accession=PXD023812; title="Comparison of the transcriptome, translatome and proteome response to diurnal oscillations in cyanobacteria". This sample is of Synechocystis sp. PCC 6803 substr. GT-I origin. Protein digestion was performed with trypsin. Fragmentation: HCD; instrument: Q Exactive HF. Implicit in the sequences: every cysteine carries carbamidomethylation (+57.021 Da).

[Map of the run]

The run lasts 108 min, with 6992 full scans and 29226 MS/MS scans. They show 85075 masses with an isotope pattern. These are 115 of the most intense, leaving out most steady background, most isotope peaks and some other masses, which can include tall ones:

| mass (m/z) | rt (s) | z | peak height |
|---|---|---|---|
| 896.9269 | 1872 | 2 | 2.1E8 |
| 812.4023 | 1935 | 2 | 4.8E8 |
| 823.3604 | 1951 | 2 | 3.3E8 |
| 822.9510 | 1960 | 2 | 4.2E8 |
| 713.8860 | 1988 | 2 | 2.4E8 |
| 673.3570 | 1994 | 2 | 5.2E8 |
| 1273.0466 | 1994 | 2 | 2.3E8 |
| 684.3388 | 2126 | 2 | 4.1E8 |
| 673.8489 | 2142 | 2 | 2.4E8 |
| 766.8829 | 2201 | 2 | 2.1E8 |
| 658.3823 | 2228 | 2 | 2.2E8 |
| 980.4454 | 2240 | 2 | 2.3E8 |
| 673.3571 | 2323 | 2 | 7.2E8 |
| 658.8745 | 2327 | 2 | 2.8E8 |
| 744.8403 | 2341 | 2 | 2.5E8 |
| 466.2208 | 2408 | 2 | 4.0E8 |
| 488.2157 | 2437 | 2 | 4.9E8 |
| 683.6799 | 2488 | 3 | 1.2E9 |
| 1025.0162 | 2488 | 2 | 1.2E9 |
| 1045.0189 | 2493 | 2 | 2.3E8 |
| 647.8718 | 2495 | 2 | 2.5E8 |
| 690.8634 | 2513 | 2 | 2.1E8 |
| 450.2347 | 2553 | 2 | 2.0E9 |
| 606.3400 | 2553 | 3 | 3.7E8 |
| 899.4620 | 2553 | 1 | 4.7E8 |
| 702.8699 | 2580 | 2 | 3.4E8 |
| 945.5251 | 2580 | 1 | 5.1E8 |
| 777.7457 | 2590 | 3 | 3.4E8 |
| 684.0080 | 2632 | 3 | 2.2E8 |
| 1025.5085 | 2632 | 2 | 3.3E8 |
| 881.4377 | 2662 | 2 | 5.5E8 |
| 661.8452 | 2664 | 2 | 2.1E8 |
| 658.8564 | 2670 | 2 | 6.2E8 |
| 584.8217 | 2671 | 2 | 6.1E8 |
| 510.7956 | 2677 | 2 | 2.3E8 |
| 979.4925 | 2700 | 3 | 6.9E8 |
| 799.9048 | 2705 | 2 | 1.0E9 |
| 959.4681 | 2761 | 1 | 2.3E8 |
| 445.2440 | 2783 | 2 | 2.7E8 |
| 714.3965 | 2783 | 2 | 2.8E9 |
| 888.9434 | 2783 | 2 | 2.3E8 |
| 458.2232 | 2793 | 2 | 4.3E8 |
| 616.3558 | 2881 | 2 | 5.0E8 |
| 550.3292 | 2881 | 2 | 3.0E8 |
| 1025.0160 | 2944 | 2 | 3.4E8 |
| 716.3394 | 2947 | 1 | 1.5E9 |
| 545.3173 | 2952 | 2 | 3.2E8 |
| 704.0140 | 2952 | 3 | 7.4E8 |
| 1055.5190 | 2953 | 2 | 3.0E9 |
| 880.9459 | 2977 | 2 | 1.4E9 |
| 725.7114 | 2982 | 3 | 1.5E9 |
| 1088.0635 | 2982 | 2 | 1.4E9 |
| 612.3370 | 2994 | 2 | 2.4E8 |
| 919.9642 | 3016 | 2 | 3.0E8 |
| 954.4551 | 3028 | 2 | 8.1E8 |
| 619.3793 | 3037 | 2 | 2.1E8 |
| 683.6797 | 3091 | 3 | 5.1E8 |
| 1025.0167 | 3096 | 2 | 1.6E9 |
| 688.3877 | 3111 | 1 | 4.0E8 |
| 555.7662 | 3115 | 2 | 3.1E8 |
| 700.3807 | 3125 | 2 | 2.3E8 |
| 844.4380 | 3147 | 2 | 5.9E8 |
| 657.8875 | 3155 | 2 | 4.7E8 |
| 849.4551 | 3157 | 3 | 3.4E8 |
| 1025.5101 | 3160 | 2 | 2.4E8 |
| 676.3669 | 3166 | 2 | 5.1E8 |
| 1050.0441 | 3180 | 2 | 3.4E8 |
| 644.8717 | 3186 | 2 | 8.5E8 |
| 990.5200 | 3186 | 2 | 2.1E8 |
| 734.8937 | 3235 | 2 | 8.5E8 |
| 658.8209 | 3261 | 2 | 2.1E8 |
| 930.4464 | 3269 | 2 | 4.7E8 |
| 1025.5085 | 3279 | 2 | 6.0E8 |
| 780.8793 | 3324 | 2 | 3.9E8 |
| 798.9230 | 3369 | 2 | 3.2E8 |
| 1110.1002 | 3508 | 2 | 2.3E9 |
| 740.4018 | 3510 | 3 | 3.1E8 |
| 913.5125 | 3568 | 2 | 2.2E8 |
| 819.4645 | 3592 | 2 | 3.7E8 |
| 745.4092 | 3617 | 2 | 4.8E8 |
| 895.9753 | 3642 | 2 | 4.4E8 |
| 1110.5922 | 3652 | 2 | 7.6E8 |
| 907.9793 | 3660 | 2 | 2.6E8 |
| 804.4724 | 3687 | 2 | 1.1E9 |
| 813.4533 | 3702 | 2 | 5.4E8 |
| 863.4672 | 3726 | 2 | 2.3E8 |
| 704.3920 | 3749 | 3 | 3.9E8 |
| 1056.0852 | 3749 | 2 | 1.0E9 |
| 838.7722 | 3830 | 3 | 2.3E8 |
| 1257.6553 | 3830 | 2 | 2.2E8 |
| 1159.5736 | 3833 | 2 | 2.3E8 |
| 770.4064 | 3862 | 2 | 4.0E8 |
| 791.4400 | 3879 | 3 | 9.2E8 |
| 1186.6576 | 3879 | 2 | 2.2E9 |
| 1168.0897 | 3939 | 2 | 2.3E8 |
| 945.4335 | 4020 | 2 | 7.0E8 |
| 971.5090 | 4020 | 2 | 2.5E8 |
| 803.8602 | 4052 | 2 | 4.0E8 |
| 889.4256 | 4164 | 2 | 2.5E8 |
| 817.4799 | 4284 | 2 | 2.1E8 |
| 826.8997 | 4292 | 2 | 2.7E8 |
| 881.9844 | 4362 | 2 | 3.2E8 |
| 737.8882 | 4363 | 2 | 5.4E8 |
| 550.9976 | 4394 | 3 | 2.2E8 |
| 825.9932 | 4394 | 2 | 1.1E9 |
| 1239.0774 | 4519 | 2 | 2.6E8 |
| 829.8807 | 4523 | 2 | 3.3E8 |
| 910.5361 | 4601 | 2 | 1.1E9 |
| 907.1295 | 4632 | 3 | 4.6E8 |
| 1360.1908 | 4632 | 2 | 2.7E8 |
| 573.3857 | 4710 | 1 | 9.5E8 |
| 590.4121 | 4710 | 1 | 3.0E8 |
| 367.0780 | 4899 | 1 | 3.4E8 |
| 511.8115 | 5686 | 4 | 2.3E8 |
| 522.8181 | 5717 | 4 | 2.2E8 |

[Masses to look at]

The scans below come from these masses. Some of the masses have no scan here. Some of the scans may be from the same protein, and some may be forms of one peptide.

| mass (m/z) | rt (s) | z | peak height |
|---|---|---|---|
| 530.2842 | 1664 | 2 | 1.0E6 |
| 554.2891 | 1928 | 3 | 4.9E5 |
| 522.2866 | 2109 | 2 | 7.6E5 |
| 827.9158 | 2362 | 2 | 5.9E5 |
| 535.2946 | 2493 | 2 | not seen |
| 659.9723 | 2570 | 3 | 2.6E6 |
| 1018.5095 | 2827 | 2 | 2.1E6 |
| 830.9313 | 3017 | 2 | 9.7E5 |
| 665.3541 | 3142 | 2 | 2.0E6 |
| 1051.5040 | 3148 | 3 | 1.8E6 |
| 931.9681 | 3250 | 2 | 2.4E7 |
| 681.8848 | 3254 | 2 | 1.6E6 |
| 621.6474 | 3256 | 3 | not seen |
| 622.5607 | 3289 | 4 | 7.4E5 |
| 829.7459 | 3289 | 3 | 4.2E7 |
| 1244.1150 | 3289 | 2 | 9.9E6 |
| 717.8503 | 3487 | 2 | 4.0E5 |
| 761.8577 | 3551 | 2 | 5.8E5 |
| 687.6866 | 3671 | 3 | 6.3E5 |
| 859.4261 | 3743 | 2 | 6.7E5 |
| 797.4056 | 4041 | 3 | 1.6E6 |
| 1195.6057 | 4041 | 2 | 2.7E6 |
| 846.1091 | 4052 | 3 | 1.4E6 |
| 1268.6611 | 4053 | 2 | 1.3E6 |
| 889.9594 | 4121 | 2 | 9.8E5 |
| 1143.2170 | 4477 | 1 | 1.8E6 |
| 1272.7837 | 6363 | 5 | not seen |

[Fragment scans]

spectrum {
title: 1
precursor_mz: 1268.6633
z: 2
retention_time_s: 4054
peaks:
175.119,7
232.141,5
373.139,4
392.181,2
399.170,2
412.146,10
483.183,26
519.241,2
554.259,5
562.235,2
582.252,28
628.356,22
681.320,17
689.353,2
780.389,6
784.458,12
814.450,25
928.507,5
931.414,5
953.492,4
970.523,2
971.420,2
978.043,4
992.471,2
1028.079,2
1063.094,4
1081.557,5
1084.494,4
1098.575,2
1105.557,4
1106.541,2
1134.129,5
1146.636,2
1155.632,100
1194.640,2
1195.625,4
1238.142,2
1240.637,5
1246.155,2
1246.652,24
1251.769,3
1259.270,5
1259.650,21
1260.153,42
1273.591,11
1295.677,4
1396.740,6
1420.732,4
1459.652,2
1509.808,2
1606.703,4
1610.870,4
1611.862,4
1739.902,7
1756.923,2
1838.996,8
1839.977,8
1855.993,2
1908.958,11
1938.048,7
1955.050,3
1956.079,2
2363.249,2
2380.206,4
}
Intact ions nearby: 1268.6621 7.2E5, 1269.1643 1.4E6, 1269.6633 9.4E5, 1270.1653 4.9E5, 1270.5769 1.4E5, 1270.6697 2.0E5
Leading candidate: (pyro)-QDGQAVVVETLTTIQGERPWLGR
Estimated probability: 0.99
Runners-up: none
Source protein: Slr2144 protein (slr2144, P73681)
Annotated peaks: 175.119 y1, 232.141 y2, 628.356 y5, 784.458 y6, 970.523 y8, 1098.575 y9, 814.450 y14^2+, 1756.923 y15, 1855.993 y16, 928.507 y16^2+, 978.043 y17^2+, 1063.094 y19^2+, 1155.632 y21^2+, 412.146 b4, 483.183 b5, 582.252 b6, 681.320 b7, 780.389 b8, 1908.958 b18, 953.492 y8-17, 1081.557 y9-17, 1194.640 y10-17, 1295.677 y11-17, 1396.740 y12-17, 1509.808 y13-17, 1610.870 y14-17, 1739.902 y15-17, 1938.048 y17-17, 1146.636 y21-18^2+, 992.471 b10-18, 1105.557 b11-18, 1106.541 b11-17, 1420.732 b14-18, 554.259 a6, 1259.650 parent-18^2+, 1260.153 parent-17^2+, 1611.862 y14-17 isotope

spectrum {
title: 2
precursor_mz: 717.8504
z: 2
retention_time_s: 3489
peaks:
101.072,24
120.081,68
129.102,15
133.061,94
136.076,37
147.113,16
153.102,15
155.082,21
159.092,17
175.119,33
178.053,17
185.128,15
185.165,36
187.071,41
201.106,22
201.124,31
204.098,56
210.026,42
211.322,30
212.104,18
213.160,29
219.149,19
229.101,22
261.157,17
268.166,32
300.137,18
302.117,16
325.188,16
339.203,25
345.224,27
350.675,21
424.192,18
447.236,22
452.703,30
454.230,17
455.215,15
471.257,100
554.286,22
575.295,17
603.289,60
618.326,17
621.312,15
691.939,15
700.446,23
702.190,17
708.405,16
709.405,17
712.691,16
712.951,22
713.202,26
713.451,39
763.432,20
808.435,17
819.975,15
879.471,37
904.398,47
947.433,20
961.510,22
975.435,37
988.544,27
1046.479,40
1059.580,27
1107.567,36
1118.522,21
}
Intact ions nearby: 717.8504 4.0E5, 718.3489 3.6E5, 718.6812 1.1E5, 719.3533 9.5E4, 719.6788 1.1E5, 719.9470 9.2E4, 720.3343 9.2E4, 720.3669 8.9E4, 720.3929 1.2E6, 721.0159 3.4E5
Leading candidate: LVETNMEFPGLAN
Estimated probability: 0.99
Runners-up: none
Source protein: Small ribosomal subunit protein uS4 (rpsD, P48939)
Annotated peaks: 133.061 y1, 204.098 y2, 471.257 y5, 618.326 y6, 213.160 b2, 1118.522 b10, 187.071 y2-17, 454.230 y5-17, 975.435 y9-17, 185.165 a2, 268.166 PGL internal, 339.203 PGLA internal, 120.081 immonium F

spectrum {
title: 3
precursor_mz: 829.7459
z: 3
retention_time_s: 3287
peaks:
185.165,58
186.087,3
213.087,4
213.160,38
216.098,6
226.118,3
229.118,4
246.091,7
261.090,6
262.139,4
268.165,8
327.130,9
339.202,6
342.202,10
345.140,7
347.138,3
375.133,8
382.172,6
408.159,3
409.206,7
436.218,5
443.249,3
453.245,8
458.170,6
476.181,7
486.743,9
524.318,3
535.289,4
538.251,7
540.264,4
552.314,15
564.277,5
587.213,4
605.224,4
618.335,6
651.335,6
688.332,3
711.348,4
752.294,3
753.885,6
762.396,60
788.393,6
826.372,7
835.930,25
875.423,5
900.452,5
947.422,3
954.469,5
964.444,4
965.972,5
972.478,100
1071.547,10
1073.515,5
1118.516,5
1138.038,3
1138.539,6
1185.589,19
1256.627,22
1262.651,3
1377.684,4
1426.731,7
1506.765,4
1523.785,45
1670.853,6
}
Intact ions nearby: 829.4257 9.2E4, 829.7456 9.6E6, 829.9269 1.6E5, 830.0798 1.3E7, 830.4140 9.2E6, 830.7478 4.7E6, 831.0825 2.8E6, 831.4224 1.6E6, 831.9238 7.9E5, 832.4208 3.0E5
Against scan 2, the neutral mass is about 1052.53 Da heavier. Recurring here: that scan's b2 and b10. Shifted by that mass: scan 2's y1 to 1185.589 (y10 here), y2 to 1256.627 (y11 here), y5 to 1523.785 (y14 here), y6 to 1670.853 (y15 here).
Leading candidate: LVETNMEFPGLANVPSHLEFDK
Estimated probability: 0.99
Runners-up: none
Source protein: Small ribosomal subunit protein uS4 (rpsD, P48939)
Annotated peaks: 262.139 y2, 409.206 y3, 538.251 y4, 651.335 y5, 788.393 y6, 875.423 y7, 972.478 y8, 486.743 y8^2+, 1071.547 y9, 1185.589 y10, 1256.627 y11, 1426.731 y13, 1523.785 y14, 762.396 y14^2+, 1670.853 y15, 835.930 y15^2+, 900.452 y16^2+, 965.972 y17^2+, 1073.515 y19^2+, 1138.038 y20^2+, 213.160 b2, 342.202 b3, 443.249 b4, 688.332 b6, 964.444 b8, 1118.516 b10, 954.469 y8-18, 1506.765 y14-17, 753.885 y14-17^2+, 540.264 b5-17, 947.422 b8-17, 185.165 a2, 186.087 AN internal, 216.098 TN internal, 229.118 VE internal, 246.091 NM internal, 261.090 ME internal, 268.165 PGL internal, 327.130 ETN-18 internal, 339.202 PGLA internal, 345.140 ETN internal, 347.138 TNM internal, 375.133 NME internal, 408.159 MEF internal, 453.245 PGLAN internal, 476.181 ETNM internal, 552.314 PGLANV internal, 564.277 PSHLE internal, 711.348 PSHLEF internal, 1138.539 y20^2+ isotope

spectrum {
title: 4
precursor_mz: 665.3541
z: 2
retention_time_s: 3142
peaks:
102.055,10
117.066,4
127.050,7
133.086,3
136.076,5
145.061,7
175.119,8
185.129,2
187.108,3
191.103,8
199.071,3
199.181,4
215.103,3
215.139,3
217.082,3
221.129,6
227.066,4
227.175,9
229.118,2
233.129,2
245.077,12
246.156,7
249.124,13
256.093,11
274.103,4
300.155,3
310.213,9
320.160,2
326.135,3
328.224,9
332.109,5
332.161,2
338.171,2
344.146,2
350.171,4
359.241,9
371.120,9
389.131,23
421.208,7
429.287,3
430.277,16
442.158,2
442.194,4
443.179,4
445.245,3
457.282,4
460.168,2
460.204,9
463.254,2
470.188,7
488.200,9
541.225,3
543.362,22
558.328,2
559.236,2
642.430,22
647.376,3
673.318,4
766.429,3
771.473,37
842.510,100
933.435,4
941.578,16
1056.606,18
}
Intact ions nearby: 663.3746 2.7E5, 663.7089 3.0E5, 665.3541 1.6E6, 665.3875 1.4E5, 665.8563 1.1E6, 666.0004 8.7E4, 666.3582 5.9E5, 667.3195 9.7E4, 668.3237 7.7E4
Leading candidate: GSEDVAEVLALAR
Estimated probability: 0.99
Runners-up: none
Source protein: Cell division response regulator DivK (divK, P73078)
Annotated peaks: 175.119 y1, 246.156 y2, 359.241 y3, 430.277 y4, 543.362 y5, 642.430 y6, 771.473 y7, 842.510 y8, 941.578 y9, 1056.606 y10, 145.061 b2, 274.103 b3, 389.131 b4, 488.200 b5, 559.236 b6, 127.050 b2-18, 256.093 b3-18, 371.120 b4-18, 470.188 b5-18, 541.225 b6-18, 117.066 a2, 460.204 a5, 185.129 LA internal, 187.108 DV-28 internal, 199.071 SE-18 internal, 215.103 DV internal, 217.082 SE internal, 227.066 ED-18 internal, 229.118 EV internal, 245.077 ED internal, 300.155 VAE internal, 326.135 EDV-18 internal, 332.109 SED internal, 344.146 EDV internal, 102.055 immonium E

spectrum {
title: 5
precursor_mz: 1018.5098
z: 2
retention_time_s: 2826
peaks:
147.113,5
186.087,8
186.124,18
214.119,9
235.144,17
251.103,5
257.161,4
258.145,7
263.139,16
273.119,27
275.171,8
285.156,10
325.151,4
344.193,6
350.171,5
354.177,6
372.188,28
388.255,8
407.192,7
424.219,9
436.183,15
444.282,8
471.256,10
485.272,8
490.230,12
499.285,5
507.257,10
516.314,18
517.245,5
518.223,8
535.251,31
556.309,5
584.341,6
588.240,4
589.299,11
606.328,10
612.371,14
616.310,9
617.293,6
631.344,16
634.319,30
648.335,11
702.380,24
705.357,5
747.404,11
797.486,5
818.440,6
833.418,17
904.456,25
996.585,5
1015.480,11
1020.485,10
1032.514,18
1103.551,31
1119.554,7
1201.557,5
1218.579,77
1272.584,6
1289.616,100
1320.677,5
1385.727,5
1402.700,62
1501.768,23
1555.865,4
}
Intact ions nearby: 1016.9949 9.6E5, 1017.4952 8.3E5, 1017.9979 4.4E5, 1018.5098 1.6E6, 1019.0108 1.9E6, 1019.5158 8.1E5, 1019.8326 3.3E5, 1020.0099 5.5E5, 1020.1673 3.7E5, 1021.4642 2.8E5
Leading candidate: VYSGQVIAN(deam)AQAMADQLQK
Estimated probability: 0.99
Runners-up: none
Source protein: Serine hydroxymethyltransferase (glyA, P77962)
Annotated peaks: 147.113 y1, 275.171 y2, 388.255 y3, 516.314 y4, 631.344 y5, 702.380 y6, 833.418 y7, 904.456 y8, 1032.514 y9, 1103.551 y10, 1218.579 y11, 1289.616 y12, 1402.700 y13, 1501.768 y14, 263.139 b2, 350.171 b3, 407.192 b4, 535.251 b5, 634.319 b6, 747.404 b7, 818.440 b8, 257.161 y2-18, 258.145 y2-17, 499.285 y4-17, 1015.480 y9-17, 1201.557 y11-17, 1272.584 y12-17, 517.245 b5-18, 518.223 b5-17, 616.310 b6-18, 617.293 b6-17, 235.144 a2, 507.257 a5, 606.328 a6, 186.087 GQ internal, 251.103 YS internal, 273.119 SGQ internal, 285.156 GQV internal, 372.188 SGQV internal, 436.183 YSGQ internal

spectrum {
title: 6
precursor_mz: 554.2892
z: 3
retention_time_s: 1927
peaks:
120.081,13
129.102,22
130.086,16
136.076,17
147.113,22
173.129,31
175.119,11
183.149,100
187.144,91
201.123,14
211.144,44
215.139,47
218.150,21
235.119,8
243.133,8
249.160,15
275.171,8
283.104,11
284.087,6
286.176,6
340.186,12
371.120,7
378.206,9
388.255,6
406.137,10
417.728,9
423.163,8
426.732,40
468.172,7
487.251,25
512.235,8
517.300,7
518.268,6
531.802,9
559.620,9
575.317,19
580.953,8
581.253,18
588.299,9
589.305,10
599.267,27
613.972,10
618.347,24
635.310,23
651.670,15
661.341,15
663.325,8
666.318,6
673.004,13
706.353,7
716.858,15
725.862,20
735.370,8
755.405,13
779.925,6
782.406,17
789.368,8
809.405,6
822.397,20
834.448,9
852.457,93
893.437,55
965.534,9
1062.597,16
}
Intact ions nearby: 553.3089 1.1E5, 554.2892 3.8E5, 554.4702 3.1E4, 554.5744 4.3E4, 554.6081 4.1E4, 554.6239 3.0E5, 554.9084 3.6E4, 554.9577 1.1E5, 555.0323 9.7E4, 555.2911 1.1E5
Leading candidate: PLEGDSPLPHTEGIAK
Estimated probability: 0.90
Runners-up: none
Annotated peaks: 147.113 y1, 218.150 y2, 388.255 y4, 517.300 y5, 618.347 y6, 755.405 y7, 378.206 y7^2+, 852.457 y8, 426.732 y8^2+, 965.534 y9, 1062.597 y10, 531.802 y10^2+, 575.317 y11^2+, 661.341 y13^2+, 725.862 y14^2+, 782.406 y15^2+, 211.144 b2, 340.186 b3, 512.235 b5, 599.267 b6, 809.405 b8, 129.102 y1-18, 130.086 y1-17, 201.123 y2-17, 834.448 y8-18, 417.728 y8-18^2+, 716.858 y14-18^2+, 581.253 b6-18, 183.149 a2, 215.139 LE-28 internal, 235.119 PH internal, 243.133 LE internal

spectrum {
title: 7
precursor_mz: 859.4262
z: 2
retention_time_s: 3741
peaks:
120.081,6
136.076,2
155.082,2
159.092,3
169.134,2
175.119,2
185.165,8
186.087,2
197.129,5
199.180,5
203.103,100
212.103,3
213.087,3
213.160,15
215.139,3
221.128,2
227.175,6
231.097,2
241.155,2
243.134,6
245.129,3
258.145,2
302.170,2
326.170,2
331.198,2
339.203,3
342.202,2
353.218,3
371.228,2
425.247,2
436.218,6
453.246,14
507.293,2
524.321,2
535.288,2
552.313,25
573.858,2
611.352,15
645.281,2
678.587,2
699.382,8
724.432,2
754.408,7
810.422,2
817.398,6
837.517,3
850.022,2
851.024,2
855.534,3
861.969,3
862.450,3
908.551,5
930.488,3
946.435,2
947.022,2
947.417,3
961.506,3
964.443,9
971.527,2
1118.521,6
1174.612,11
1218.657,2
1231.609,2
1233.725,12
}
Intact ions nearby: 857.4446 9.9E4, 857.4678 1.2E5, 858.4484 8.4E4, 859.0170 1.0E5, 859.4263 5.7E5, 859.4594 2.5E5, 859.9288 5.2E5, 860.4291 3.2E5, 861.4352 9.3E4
Against scan 2, this peptide measures about 283.15 Da heavier. Shared peaks include that scan's b2 and b10. Shifted by that mass: that scan's y5 to 754.408 (y8 here).
Leading candidate: LVETNMEFPGLANVPS
Estimated probability: 0.85
Runners-up: none
Source protein: Small ribosomal subunit protein uS4 (rpsD, P48939)
Annotated peaks: 203.103 y2, 302.170 y3, 754.408 y8, 213.160 b2, 342.202 b3, 964.443 b8, 1118.521 b10, 1231.609 b11, 946.435 b8-18, 947.417 b8-17, 185.165 a2, 155.082 PG internal, 169.134 VP-28 internal, 186.087 AN internal, 197.129 VP internal, 213.087 ET-18 internal, 231.097 ET internal, 245.129 FP internal, 339.203 PGLA internal, 453.246 PGLAN internal, 552.313 PGLANV internal, 120.081 immonium F

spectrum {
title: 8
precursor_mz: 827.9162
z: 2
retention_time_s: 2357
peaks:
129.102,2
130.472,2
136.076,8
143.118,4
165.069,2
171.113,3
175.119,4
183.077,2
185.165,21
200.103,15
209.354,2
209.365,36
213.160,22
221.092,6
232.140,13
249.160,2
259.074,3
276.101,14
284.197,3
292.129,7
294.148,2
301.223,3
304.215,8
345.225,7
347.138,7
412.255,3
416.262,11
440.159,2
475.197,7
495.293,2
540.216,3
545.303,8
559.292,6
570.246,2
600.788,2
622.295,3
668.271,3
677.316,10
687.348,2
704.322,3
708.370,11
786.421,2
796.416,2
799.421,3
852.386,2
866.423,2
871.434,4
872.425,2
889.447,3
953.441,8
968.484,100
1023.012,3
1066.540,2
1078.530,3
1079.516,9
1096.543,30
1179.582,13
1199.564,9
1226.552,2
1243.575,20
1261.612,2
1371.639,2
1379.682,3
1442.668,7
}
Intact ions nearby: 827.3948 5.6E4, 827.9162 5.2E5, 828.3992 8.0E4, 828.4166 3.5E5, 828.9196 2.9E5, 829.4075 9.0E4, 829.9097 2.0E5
Leading candidate: LVAQM(ox)QPYYEALGR
Estimated probability: 0.99
Runners-up: none
Source protein: Slr1535 protein (slr1535, P73420)
Annotated peaks: 175.119 y1, 232.140 y2, 345.225 y3, 416.262 y4, 545.303 y5, 708.370 y6, 871.434 y7, 968.484 y8, 1096.543 y9, 1243.575 y10, 622.295 y10^2+, 1371.639 y11, 1442.668 y12, 213.160 b2, 284.197 b3, 412.255 b4, 559.292 b5, 687.348 b6, 1078.530 y9-18, 1079.516 y9-17, 1179.582 y10-64, 1226.552 y10-17, 677.316 y11-18^2+, 495.293 b5-64, 185.165 a2, 143.118 VA-28 internal, 171.113 VA internal, 200.103 AQ internal, 276.101 QM(ox) internal, 347.138 AQM(ox) internal, 475.197 AQM(ox)Q internal, 136.076 immonium Y

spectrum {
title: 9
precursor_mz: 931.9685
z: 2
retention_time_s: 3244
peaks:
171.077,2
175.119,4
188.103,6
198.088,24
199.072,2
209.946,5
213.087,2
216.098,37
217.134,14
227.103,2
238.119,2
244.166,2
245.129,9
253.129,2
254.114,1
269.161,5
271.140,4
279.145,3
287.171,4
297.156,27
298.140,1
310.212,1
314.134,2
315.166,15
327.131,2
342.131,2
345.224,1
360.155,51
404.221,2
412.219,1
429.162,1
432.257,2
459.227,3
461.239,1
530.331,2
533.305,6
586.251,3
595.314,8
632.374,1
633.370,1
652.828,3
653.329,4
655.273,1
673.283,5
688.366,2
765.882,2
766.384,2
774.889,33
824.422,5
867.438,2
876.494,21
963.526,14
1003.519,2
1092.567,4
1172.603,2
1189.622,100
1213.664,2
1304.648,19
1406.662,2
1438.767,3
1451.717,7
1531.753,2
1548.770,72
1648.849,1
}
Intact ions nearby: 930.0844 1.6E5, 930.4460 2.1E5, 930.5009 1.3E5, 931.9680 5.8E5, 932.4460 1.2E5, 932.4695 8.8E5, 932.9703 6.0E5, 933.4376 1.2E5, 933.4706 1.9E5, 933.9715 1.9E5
Leading candidate: NTVPFDPESPFVTSGLR
Estimated probability: 0.99
Runners-up: none
Source protein: Serine hydroxymethyltransferase (glyA, P77962)
Annotated peaks: 175.119 y1, 345.224 y3, 432.257 y4, 533.305 y5, 632.374 y6, 876.494 y8, 963.526 y9, 1092.567 y10, 1189.622 y11, 595.314 y11^2+, 1304.648 y12, 652.828 y12^2+, 1451.717 y13, 1548.770 y14, 774.889 y14^2+, 824.422 y15^2+, 216.098 b2, 315.166 b3, 412.219 b4, 1172.603 y11-17, 1531.753 y14-17, 765.882 y14-18^2+, 198.088 b2-18, 199.072 b2-17, 297.156 b3-18, 298.140 b3-17, 188.103 a2, 287.171 a3, 213.087 DP internal, 217.134 PF-28 internal, 227.103 PE internal, 245.129 PF internal, 314.134 PES internal, 342.131 DPE internal, 360.155 PFD internal, 429.162 DPES internal, 459.227 VPFD internal, 586.251 PFDPE internal, 673.283 PFDPES internal, 653.329 y12^2+ isotope, 766.384 y14-18^2+ isotope

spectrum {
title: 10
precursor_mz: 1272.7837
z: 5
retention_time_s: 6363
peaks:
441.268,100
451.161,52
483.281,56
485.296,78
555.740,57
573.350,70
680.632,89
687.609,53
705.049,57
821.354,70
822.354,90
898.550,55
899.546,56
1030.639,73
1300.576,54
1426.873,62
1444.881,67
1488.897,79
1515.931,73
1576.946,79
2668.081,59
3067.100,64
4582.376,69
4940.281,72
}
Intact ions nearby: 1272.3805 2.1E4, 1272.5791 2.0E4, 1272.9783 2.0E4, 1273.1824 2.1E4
Leading candidate: none found

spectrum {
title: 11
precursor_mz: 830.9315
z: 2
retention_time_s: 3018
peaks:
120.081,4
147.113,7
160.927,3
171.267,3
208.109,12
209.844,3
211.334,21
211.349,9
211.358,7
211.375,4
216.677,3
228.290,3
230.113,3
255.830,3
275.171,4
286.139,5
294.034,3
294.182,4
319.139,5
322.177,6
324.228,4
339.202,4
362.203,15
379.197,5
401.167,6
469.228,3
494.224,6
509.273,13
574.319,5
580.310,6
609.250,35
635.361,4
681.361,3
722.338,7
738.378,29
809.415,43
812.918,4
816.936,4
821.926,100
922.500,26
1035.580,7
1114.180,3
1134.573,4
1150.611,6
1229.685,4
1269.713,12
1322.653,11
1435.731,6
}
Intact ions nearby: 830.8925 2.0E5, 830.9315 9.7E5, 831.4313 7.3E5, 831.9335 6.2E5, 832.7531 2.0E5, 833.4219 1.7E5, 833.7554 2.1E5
Leading candidate: QPIGDDLLAGTAFSQK
Estimated probability: 0.99
Runners-up: none
Source protein: Slr2144 protein (slr2144, P73681)
Annotated peaks: 147.113 y1, 275.171 y2, 362.203 y3, 509.273 y4, 580.310 y5, 681.361 y6, 738.378 y7, 809.415 y8, 922.500 y9, 1035.580 y10, 1150.611 y11, 1322.653 y13, 1435.731 y14, 339.202 b3, 208.109 b2-18, 322.177 b3-17, 379.197 b4-17, 494.224 b5-17, 609.250 b6-17, 722.338 b7-17, 1134.573 b12-18, 821.926 parent-18^2+, 230.113 AGT internal, 286.139 IGD internal, 401.167 IGDD internal, 120.081 immonium F

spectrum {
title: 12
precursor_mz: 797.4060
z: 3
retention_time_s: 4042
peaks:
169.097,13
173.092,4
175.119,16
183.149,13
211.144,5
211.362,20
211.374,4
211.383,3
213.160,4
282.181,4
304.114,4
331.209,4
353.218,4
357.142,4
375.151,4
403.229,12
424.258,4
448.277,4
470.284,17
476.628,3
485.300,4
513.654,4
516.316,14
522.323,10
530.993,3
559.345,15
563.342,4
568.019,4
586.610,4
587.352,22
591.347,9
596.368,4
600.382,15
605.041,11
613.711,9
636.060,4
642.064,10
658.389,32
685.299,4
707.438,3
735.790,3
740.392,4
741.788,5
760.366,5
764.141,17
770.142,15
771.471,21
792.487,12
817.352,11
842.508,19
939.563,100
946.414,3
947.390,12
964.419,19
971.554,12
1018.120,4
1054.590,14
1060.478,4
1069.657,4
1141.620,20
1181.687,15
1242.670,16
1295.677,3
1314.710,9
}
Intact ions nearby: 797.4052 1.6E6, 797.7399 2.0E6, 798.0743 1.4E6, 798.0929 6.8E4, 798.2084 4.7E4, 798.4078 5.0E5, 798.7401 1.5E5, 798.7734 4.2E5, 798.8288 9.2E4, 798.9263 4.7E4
Leading candidate: MNQTNLDFLATSDPALAAIIDR
Estimated probability: 0.99
Runners-up: none
Source protein: Serine hydroxymethyltransferase (glyA, P77962)
Annotated peaks: 175.119 y1, 403.229 y3, 516.316 y4, 587.352 y5, 658.389 y6, 771.471 y7, 842.508 y8, 939.563 y9, 470.284 y9^2+, 1054.590 y10, 1141.620 y11, 1242.670 y12, 817.352 b7, 964.419 b8, 685.299 b6-17, 946.414 b8-18, 947.390 b8-17, 1060.478 b9-17, 169.097 PA internal, 173.092 AT internal, 282.181 PAL internal, 304.114 TSD internal, 353.218 PALA internal, 375.151 ATSD internal, 424.258 PALAA internal

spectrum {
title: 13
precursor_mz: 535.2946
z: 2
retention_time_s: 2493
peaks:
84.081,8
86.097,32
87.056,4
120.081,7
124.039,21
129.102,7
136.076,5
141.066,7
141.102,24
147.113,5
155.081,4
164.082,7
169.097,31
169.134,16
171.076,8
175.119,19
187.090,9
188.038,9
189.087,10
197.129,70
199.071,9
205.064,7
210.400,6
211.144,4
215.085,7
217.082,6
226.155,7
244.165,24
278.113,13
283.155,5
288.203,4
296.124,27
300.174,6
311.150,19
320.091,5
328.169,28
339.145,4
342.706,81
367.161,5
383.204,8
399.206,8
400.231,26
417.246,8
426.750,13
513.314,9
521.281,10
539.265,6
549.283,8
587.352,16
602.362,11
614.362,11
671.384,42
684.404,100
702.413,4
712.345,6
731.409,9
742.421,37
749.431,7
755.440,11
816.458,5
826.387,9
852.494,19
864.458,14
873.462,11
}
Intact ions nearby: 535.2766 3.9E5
Leading candidate: (+26)-LGMAGTIPGAR
Estimated probability: 0.85
Runners-up: none
Source protein: Small ribosomal subunit protein uS4 (rpsD, P48939)
Annotated peaks: 175.119 y1, 400.231 y4, 513.314 y5, 614.362 y6, 671.384 y7, 742.421 y8, 873.462 y9, 197.129 b2, 328.169 b3, 399.206 b4, 383.204 y4-17, 539.265 b6-18, 169.134 a2, 300.174 a3, 86.097 immonium L/I

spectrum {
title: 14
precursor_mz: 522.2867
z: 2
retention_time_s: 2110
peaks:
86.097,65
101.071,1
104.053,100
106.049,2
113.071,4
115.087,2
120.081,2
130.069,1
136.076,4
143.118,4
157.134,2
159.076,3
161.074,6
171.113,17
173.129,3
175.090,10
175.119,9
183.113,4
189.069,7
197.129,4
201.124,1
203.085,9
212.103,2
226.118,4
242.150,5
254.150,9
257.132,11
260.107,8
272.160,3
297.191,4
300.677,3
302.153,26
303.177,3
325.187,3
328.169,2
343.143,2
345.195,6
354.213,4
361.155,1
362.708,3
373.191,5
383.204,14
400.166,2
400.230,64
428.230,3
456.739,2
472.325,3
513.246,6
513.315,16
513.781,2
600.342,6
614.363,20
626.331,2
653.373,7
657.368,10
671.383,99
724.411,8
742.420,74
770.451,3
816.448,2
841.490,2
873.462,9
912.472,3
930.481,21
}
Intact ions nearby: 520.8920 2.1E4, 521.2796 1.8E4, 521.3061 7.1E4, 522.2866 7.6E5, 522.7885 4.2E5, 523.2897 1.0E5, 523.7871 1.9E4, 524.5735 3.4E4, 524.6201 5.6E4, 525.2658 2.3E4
Compared with scan 13, this peptide measures about 26.02 Da lighter. Recurring here: scan 13's y1, y4, y5, y6, y7, y8 and y9. Shifted by that mass: scan 13's b2 to 171.113, b3 to 302.153, b4 to 373.191.
Leading candidate: LGMAGTIPGAR
Estimated probability: 0.99
Runners-up: none
Source protein: Small ribosomal subunit protein uS4 (rpsD, P48939)
Annotated peaks: 175.119 y1, 303.177 y3, 400.230 y4, 513.315 y5, 614.363 y6, 671.383 y7, 742.420 y8, 873.462 y9, 930.481 y10, 171.113 b2, 302.153 b3, 373.191 b4, 383.204 y4-17, 653.373 y7-18, 724.411 y8-18, 362.708 y8-18^2+, 428.230 y9-18^2+, 912.472 y10-18, 456.739 y10-18^2+, 513.246 b6-18, 626.331 b7-18, 143.118 a2, 345.195 a4, 159.076 GT internal, 161.074 GM-28 internal, 175.090 MA-28 internal, 189.069 GM internal, 203.085 MA internal, 226.118 PGA internal, 254.150 GTI-18 internal, 260.107 GMA internal, 272.160 GTI internal, 361.155 MAGT internal, 86.097 immonium L/I, 104.053 immonium M

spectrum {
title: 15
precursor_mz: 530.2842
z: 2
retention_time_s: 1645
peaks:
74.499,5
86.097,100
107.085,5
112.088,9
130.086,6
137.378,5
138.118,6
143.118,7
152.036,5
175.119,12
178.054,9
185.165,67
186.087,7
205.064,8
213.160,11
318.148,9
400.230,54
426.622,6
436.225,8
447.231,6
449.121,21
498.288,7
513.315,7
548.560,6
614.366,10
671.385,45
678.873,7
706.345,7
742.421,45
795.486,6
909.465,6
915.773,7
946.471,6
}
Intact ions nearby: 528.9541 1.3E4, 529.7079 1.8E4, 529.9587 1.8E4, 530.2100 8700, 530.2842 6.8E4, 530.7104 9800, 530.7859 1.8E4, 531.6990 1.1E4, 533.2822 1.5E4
Against scan 14, the neutral mass is about 16.00 Da heavier. Shared peaks include scan 14's y1, y4, y5, y6, y7 and y8. Moved by the same mass: scan 14's b3 to 318.148, y10 to 946.471.
Leading candidate: LGM(ox)AGTIPGAR
Estimated probability: 0.99
Runners-up: none
Source protein: Small ribosomal subunit protein uS4 (rpsD, P48939)
Annotated peaks: 175.119 y1, 400.230 y4, 513.315 y5, 614.366 y6, 671.385 y7, 742.421 y8, 946.471 y10, 318.148 b3, 436.225 y9-18^2+, 143.118 a2, 498.288 parent-64^2+, 205.064 GM(ox) internal, 86.097 immonium L/I, 112.088 immonium R-17

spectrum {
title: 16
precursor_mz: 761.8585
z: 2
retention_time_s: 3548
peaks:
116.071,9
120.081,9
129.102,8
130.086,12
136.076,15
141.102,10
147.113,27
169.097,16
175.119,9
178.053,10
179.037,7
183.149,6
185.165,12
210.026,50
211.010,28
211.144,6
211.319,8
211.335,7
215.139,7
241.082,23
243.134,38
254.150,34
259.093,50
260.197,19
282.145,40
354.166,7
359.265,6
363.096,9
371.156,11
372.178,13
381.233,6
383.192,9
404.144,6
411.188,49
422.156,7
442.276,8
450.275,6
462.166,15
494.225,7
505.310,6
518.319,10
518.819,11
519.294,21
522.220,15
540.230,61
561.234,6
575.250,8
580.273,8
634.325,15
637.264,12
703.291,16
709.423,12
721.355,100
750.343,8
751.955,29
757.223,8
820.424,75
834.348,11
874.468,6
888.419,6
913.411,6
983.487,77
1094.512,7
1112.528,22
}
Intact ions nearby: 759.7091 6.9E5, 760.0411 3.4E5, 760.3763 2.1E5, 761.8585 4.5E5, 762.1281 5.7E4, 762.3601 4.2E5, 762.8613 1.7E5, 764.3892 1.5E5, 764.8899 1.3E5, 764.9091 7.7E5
Leading candidate: (pyro)-QGLEEYVSDCVIK
Estimated probability: 0.99
Runners-up: none
Source protein: Circadian clock protein KaiC2 (kaiC2, P73860)
Annotated peaks: 147.113 y1, 260.197 y2, 359.265 y3, 519.294 y4, 634.325 y5, 721.355 y6, 820.424 y7, 983.487 y8, 1112.528 y9, 282.145 b3, 411.188 b4, 540.230 b5, 703.291 b6, 129.102 y1-18, 130.086 y1-17, 1094.512 y9-18, 522.220 b5-18, 254.150 a3, 383.192 a4, 215.139 LE-28 internal, 241.082 EE-18 internal, 243.134 LE internal, 259.093 EE internal, 354.166 LEE-18 internal, 363.096 SDC internal, 372.178 LEE internal, 404.144 EEY-18 internal, 422.156 EEY internal, 462.166 VSDC internal, 136.076 immonium Y

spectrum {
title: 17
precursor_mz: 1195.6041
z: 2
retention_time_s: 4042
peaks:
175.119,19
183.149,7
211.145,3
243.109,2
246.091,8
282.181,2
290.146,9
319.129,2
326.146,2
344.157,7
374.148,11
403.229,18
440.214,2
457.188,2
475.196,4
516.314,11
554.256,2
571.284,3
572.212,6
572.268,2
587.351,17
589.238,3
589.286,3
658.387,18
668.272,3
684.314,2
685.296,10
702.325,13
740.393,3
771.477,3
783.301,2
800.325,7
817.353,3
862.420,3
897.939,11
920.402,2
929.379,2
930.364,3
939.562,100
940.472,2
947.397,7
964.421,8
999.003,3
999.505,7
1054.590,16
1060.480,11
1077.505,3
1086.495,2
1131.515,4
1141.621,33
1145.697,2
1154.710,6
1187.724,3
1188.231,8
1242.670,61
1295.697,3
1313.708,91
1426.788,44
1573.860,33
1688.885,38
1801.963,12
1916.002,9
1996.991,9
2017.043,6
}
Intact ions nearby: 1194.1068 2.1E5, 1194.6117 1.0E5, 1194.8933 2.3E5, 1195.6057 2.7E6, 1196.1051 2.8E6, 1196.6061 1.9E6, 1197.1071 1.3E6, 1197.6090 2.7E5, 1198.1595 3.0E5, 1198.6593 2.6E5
The same neutral mass as scan 12, in a different charge state and at about the same time. Recurring here: scan 12's y4, y5, y6, y7, y9, y10, y11 and y12.
Leading candidate: MNQTNLDFLATSDPALAAIIDR
Estimated probability: 0.99
Runners-up: none
Source protein: Serine hydroxymethyltransferase (glyA, P77962)
Annotated peaks: 175.119 y1, 290.146 y2, 403.229 y3, 516.314 y4, 587.351 y5, 658.387 y6, 771.477 y7, 939.562 y9, 1054.590 y10, 1141.621 y11, 1242.670 y12, 1313.708 y13, 1426.788 y14, 1573.860 y15, 1688.885 y16, 1801.963 y17, 1916.002 y18, 246.091 b2, 374.148 b3, 475.196 b4, 589.238 b5, 702.325 b6, 817.353 b7, 964.421 b8, 1077.505 b9, 1295.697 y13-18, 457.188 b4-18, 572.212 b5-17, 684.314 b6-18, 685.296 b6-17, 800.325 b7-17, 947.397 b8-17, 1060.480 b9-17, 1131.515 b10-17, 243.109 NQ internal, 282.181 PAL internal, 326.146 NQT-18 internal, 344.157 NQT internal

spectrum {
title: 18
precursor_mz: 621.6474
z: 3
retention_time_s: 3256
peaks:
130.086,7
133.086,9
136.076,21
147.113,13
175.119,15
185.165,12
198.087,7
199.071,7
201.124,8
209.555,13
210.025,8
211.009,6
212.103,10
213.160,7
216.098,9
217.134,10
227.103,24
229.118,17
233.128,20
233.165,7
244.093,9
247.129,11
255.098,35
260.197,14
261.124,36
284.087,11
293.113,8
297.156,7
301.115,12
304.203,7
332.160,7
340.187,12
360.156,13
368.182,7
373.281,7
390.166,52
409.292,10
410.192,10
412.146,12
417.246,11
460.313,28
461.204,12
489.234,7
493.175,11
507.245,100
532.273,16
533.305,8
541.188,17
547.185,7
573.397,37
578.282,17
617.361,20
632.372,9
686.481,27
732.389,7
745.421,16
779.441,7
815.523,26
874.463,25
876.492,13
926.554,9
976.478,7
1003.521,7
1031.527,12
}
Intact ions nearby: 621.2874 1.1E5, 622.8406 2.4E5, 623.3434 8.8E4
The same neutral mass as scan 9, in a different charge state and at about the same time. The peaks in common include scan 9's b2, y1, y5, y6 and y8.
Leading candidate: NTVPFDPESPFVTSGLR
Estimated probability: 0.90
Runners-up: none
Source protein: Serine hydroxymethyltransferase (glyA, P77962)
Annotated peaks: 175.119 y1, 533.305 y5, 632.372 y6, 779.441 y7, 876.492 y8, 216.098 b2, 198.087 b2-18, 199.071 b2-17, 297.156 b3-18

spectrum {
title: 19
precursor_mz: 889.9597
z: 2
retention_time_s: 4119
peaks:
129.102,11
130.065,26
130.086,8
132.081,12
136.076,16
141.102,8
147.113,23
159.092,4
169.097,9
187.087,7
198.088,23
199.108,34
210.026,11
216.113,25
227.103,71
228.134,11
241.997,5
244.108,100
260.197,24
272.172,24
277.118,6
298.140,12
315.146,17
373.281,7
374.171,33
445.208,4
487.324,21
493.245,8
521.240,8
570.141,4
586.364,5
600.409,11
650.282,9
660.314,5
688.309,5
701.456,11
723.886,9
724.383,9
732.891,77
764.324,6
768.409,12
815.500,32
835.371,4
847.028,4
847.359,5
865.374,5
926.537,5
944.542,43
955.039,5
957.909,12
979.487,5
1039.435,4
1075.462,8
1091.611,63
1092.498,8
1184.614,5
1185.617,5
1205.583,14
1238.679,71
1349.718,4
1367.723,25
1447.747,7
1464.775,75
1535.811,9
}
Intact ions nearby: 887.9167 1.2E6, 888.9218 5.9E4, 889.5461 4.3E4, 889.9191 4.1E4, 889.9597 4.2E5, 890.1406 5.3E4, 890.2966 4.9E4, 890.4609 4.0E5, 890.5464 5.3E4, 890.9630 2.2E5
Leading candidate: GWAPEFFENTLNILK
Estimated probability: 0.99
Runners-up: none
Source protein: Sll1174 protein (sll1174, P74190)
Annotated peaks: 147.113 y1, 260.197 y2, 373.281 y3, 487.324 y4, 600.409 y5, 701.456 y6, 815.500 y7, 944.542 y8, 1091.611 y9, 1238.679 y10, 1367.723 y11, 1464.775 y12, 732.891 y12^2+, 1535.811 y13, 768.409 y13^2+, 244.108 b2, 315.146 b3, 688.309 b6, 835.371 b7, 129.102 y1-18, 130.086 y1-17, 926.537 y8-18, 1349.718 y11-18, 1447.747 y12-17, 723.886 y12-18^2+, 724.383 y12-17^2+, 216.113 a2, 660.314 a6, 141.102 AP-28 internal, 169.097 AP internal, 199.108 PE-28 internal, 227.103 PE internal, 228.134 LN internal, 277.118 EF internal, 298.140 APE internal, 374.171 PEF internal, 445.208 APEF internal, 521.240 PEFF internal, 650.282 PEFFE internal, 764.324 PEFFEN internal, 159.092 immonium W

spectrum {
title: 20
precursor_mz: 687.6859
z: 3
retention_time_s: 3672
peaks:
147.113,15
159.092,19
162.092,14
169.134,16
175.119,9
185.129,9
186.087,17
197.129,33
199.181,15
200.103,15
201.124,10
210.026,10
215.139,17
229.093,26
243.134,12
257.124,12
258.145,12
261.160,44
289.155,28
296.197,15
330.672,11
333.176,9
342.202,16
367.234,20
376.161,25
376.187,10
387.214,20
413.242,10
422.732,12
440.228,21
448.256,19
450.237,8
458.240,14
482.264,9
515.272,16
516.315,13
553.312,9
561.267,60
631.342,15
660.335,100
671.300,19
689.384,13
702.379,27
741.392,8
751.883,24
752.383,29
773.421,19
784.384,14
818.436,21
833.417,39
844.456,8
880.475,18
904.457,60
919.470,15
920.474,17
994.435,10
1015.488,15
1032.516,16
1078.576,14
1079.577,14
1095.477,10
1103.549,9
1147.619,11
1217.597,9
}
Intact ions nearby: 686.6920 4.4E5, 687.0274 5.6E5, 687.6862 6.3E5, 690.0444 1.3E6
Compared with scan 5, this peptide measures about 25.03 Da heavier. The peaks in common include that scan's y1, y4, y5, y6, y7, y8, y9 and y10.
Leading candidate: (+26)-VYSGQVIANAQAMADQLQK
Estimated probability: 0.85
Runners-up: none
Source protein: Serine hydroxymethyltransferase (glyA, P77962)
Annotated peaks: 147.113 y1, 516.315 y4, 631.342 y5, 702.379 y6, 833.417 y7, 904.457 y8, 1032.516 y9, 1103.549 y10, 1217.597 y11, 289.155 b2, 376.187 b3, 561.267 b5, 660.335 b6, 773.421 b7, 844.456 b8, 258.145 y2-17, 1015.488 y9-17, 261.160 a2, 185.129 IA internal, 186.087 GQ internal, 200.103 AQ internal, 257.124 ANA internal

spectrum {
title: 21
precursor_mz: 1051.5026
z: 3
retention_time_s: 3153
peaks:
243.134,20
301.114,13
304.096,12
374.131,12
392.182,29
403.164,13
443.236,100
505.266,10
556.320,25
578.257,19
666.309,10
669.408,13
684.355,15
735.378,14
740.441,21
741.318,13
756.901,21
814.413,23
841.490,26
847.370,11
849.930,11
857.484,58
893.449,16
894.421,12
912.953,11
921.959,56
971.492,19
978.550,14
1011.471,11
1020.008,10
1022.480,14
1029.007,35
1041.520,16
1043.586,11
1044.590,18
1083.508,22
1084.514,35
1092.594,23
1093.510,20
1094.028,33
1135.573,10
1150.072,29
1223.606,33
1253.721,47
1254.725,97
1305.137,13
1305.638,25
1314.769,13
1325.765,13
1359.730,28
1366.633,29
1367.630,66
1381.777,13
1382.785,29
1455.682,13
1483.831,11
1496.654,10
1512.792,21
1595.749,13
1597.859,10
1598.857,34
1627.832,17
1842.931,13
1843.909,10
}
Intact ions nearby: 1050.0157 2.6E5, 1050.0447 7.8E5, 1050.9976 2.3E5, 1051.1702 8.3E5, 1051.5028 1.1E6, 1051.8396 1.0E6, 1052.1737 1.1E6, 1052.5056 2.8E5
Leading candidate: LEGNEYFLEDVGSAN(deam)GTYVNHTALLPGNR via the M+1 peak
Estimated probability: 0.60
Runners-up: LEGN(deam)EYFLEDVGSAN(deam)GTYVNHTALLPGNR - 0.25
The 1 Da shift has two readings: isotope or deamidation.
Source protein: Heterocyst to vegetative cell connection protein (fraH, Q55902)
Annotated peaks for the first candidate: 443.236 y4, 556.320 y5, 669.408 y6, 740.441 y7, 841.490 y8, 978.550 y9, 1092.594 y10, 1512.792 y14, 756.901 y14^2+, 1627.832 y15, 814.413 y15^2+, 849.930 y16^2+, 893.449 y17^2+, 921.959 y18^2+, 971.492 y19^2+, 1029.007 y20^2+, 1150.072 y22^2+, 1223.606 y23^2+, 1305.137 y24^2+, 243.134 b2, 912.953 y18-18^2+, 1020.008 y20-18^2+, 1084.514 y21-18^2+, 301.114 EGN internal, 1305.638 y24^2+ isotope

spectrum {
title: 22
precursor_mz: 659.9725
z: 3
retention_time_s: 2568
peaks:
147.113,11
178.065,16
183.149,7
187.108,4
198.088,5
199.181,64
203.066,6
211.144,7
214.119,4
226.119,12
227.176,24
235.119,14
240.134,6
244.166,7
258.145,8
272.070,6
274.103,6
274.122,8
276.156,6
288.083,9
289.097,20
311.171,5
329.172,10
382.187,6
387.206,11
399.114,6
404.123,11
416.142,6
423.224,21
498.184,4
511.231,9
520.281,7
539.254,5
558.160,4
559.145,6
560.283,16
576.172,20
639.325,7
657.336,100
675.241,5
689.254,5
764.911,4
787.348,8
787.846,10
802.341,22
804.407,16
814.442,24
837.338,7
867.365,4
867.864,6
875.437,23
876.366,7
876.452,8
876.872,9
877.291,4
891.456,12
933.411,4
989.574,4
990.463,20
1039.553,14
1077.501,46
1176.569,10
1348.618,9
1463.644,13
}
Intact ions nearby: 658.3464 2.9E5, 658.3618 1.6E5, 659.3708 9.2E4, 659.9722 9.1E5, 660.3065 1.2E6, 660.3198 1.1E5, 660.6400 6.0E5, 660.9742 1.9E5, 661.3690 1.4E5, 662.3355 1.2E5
Leading candidate: ILCQDGDVSDAFPHFEK
Estimated probability: 0.99
Runners-up: none
Source protein: Uncharacterized protein (sll5128, Q6ZEK2)
Annotated peaks: 147.113 y1, 276.156 y2, 423.224 y3, 560.283 y4, 657.336 y5, 329.172 y5^2+, 804.407 y6, 875.437 y7, 990.463 y8, 1077.501 y9, 539.254 y9^2+, 1176.569 y10, 1348.618 y12, 1463.644 y13, 876.366 y15^2+, 227.176 b2, 387.206 b3, 802.341 b7, 258.145 y2-18, 639.325 y5-18, 787.348 y14-18^2+, 787.846 y14-17^2+, 867.365 y15-18^2+, 867.864 y15-17^2+, 199.181 a2, 187.108 VS internal, 203.066 SD internal, 235.119 PH internal, 274.103 SDA internal, 274.122 LC internal, 288.083 DGD internal, 289.097 CQ internal, 382.187 FPH internal, 404.123 CQD internal, 416.142 QDGD internal, 511.231 PHFE internal, 876.872 y15^2+ isotope

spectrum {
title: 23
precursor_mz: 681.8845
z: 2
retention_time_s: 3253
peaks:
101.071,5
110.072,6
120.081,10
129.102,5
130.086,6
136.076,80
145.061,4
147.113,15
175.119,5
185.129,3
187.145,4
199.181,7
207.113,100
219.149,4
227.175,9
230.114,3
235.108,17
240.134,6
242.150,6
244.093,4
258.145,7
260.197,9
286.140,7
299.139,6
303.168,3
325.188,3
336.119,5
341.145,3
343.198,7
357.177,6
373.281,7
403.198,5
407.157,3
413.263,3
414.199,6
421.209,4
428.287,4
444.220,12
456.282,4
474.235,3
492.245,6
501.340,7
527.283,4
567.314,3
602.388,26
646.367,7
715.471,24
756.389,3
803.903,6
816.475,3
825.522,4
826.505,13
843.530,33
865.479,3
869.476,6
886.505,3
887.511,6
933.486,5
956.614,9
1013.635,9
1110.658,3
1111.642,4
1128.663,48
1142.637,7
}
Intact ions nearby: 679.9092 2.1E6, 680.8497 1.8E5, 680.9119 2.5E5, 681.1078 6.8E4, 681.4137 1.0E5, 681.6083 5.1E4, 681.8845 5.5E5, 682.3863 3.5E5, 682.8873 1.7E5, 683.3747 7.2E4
Leading candidate: AYN(deam)GIQITQLLK
Estimated probability: 0.99
Runners-up: none
Source protein: Cell division response regulator DivK (divK, P73078)
Annotated peaks: 147.113 y1, 260.197 y2, 373.281 y3, 501.340 y4, 602.388 y5, 715.471 y6, 843.530 y7, 956.614 y8, 1013.635 y9, 1128.663 y10, 646.367 y11^2+, 235.108 b2, 407.157 b4, 129.102 y1-18, 130.086 y1-17, 825.522 y7-18, 826.505 y7-17, 413.263 y7-18^2+, 1110.658 y10-18, 1111.642 y10-17, 207.113 a2, 199.181 LL-28 internal, 227.175 LL internal, 230.114 TQ internal, 242.150 IQ internal, 286.140 N(deam)GI internal, 325.188 QIT-18 internal, 336.119 YN(deam)G internal, 343.198 QIT internal, 414.199 N(deam)GIQ internal, 456.282 IQIT internal, 101.071 immonium Q, 136.076 immonium Y

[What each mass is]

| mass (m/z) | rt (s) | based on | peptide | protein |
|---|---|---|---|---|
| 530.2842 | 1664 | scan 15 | LGM(ox)AGTIPGAR | rpsD |
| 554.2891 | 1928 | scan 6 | PLEGDSPLPHTEGIAK | - |
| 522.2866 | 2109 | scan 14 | LGMAGTIPGAR | rpsD |
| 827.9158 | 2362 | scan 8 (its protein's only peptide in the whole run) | LVAQM(ox)QPYYEALGR | Slr1535 protein (P73420) (rests on one peptide) |
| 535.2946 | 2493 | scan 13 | (+26)-LGMAGTIPGAR | rpsD |
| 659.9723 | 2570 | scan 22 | ILCQDGDVSDAFPHFEK | Uncharacterized protein (Q6ZEK2) |
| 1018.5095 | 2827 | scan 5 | VYSGQVIAN(deam)AQAMADQLQK | glyA |
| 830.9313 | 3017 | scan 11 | QPIGDDLLAGTAFSQK | Slr2144 protein (P73681) |
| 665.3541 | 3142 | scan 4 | GSEDVAEVLALAR | divK |
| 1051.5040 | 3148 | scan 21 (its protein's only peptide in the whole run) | LEGNEYFLEDVGSAN(deam)GTYVNHTALLPGNR via the M+1 peak (uncertain) | fraH (rests on one peptide) |
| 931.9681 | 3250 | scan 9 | NTVPFDPESPFVTSGLR | glyA |
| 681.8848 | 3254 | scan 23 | AYN(deam)GIQITQLLK | divK |
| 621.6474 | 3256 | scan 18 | NTVPFDPESPFVTSGLR | glyA |
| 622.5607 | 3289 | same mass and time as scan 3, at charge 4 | LVETNMEFPGLANVPSHLEFDK | rpsD |
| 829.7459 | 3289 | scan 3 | LVETNMEFPGLANVPSHLEFDK | rpsD |
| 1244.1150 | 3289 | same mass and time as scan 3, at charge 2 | LVETNMEFPGLANVPSHLEFDK | rpsD |
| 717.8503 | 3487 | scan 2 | LVETNMEFPGLAN | rpsD |
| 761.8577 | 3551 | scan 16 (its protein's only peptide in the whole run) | (pyro)-QGLEEYVSDCVIK | kaiC2 (rests on one peptide) |
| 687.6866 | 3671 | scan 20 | (+26)-VYSGQVIANAQAMADQLQK | glyA |
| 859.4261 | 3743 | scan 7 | LVETNMEFPGLANVPS | rpsD |
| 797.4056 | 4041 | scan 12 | MNQTNLDFLATSDPALAAIIDR | glyA |
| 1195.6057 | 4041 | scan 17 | MNQTNLDFLATSDPALAAIIDR | glyA |
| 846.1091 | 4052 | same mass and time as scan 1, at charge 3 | (pyro)-QDGQAVVVETLTTIQGERPWLGR | Slr2144 protein (P73681) |
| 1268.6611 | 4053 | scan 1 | (pyro)-QDGQAVVVETLTTIQGERPWLGR | Slr2144 protein (P73681) |
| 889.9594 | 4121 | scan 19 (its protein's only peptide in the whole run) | GWAPEFFENTLNILK | Sll1174 protein (P74190) (rests on one peptide) |
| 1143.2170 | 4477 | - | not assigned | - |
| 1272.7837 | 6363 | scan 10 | not assigned | - |

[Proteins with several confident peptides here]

- Scans 1 and 11: 2 peptides of Slr2144 protein (slr2144, P73681). These scans cover residues 146-168 and 230-245 of its 301 residues.
- Scans 2, 3, 7, 13, 14 and 15: 4 peptides of Small ribosomal subunit protein uS4 (rpsD, P48939). These scans cover residues 99-109 and 148-169 of its 202 residues.
- Scans 4 and 23: 2 peptides of Cell division response regulator DivK (divK, P73078). These scans cover residues 78-90 and 112-123 of its 182 residues.
- Scans 5, 9, 12, 17, 18 and 20: 3 peptides of Serine hydroxymethyltransferase (glyA, P77962). These scans cover residues 1-22, 286-304 and 347-363 of its 427 residues.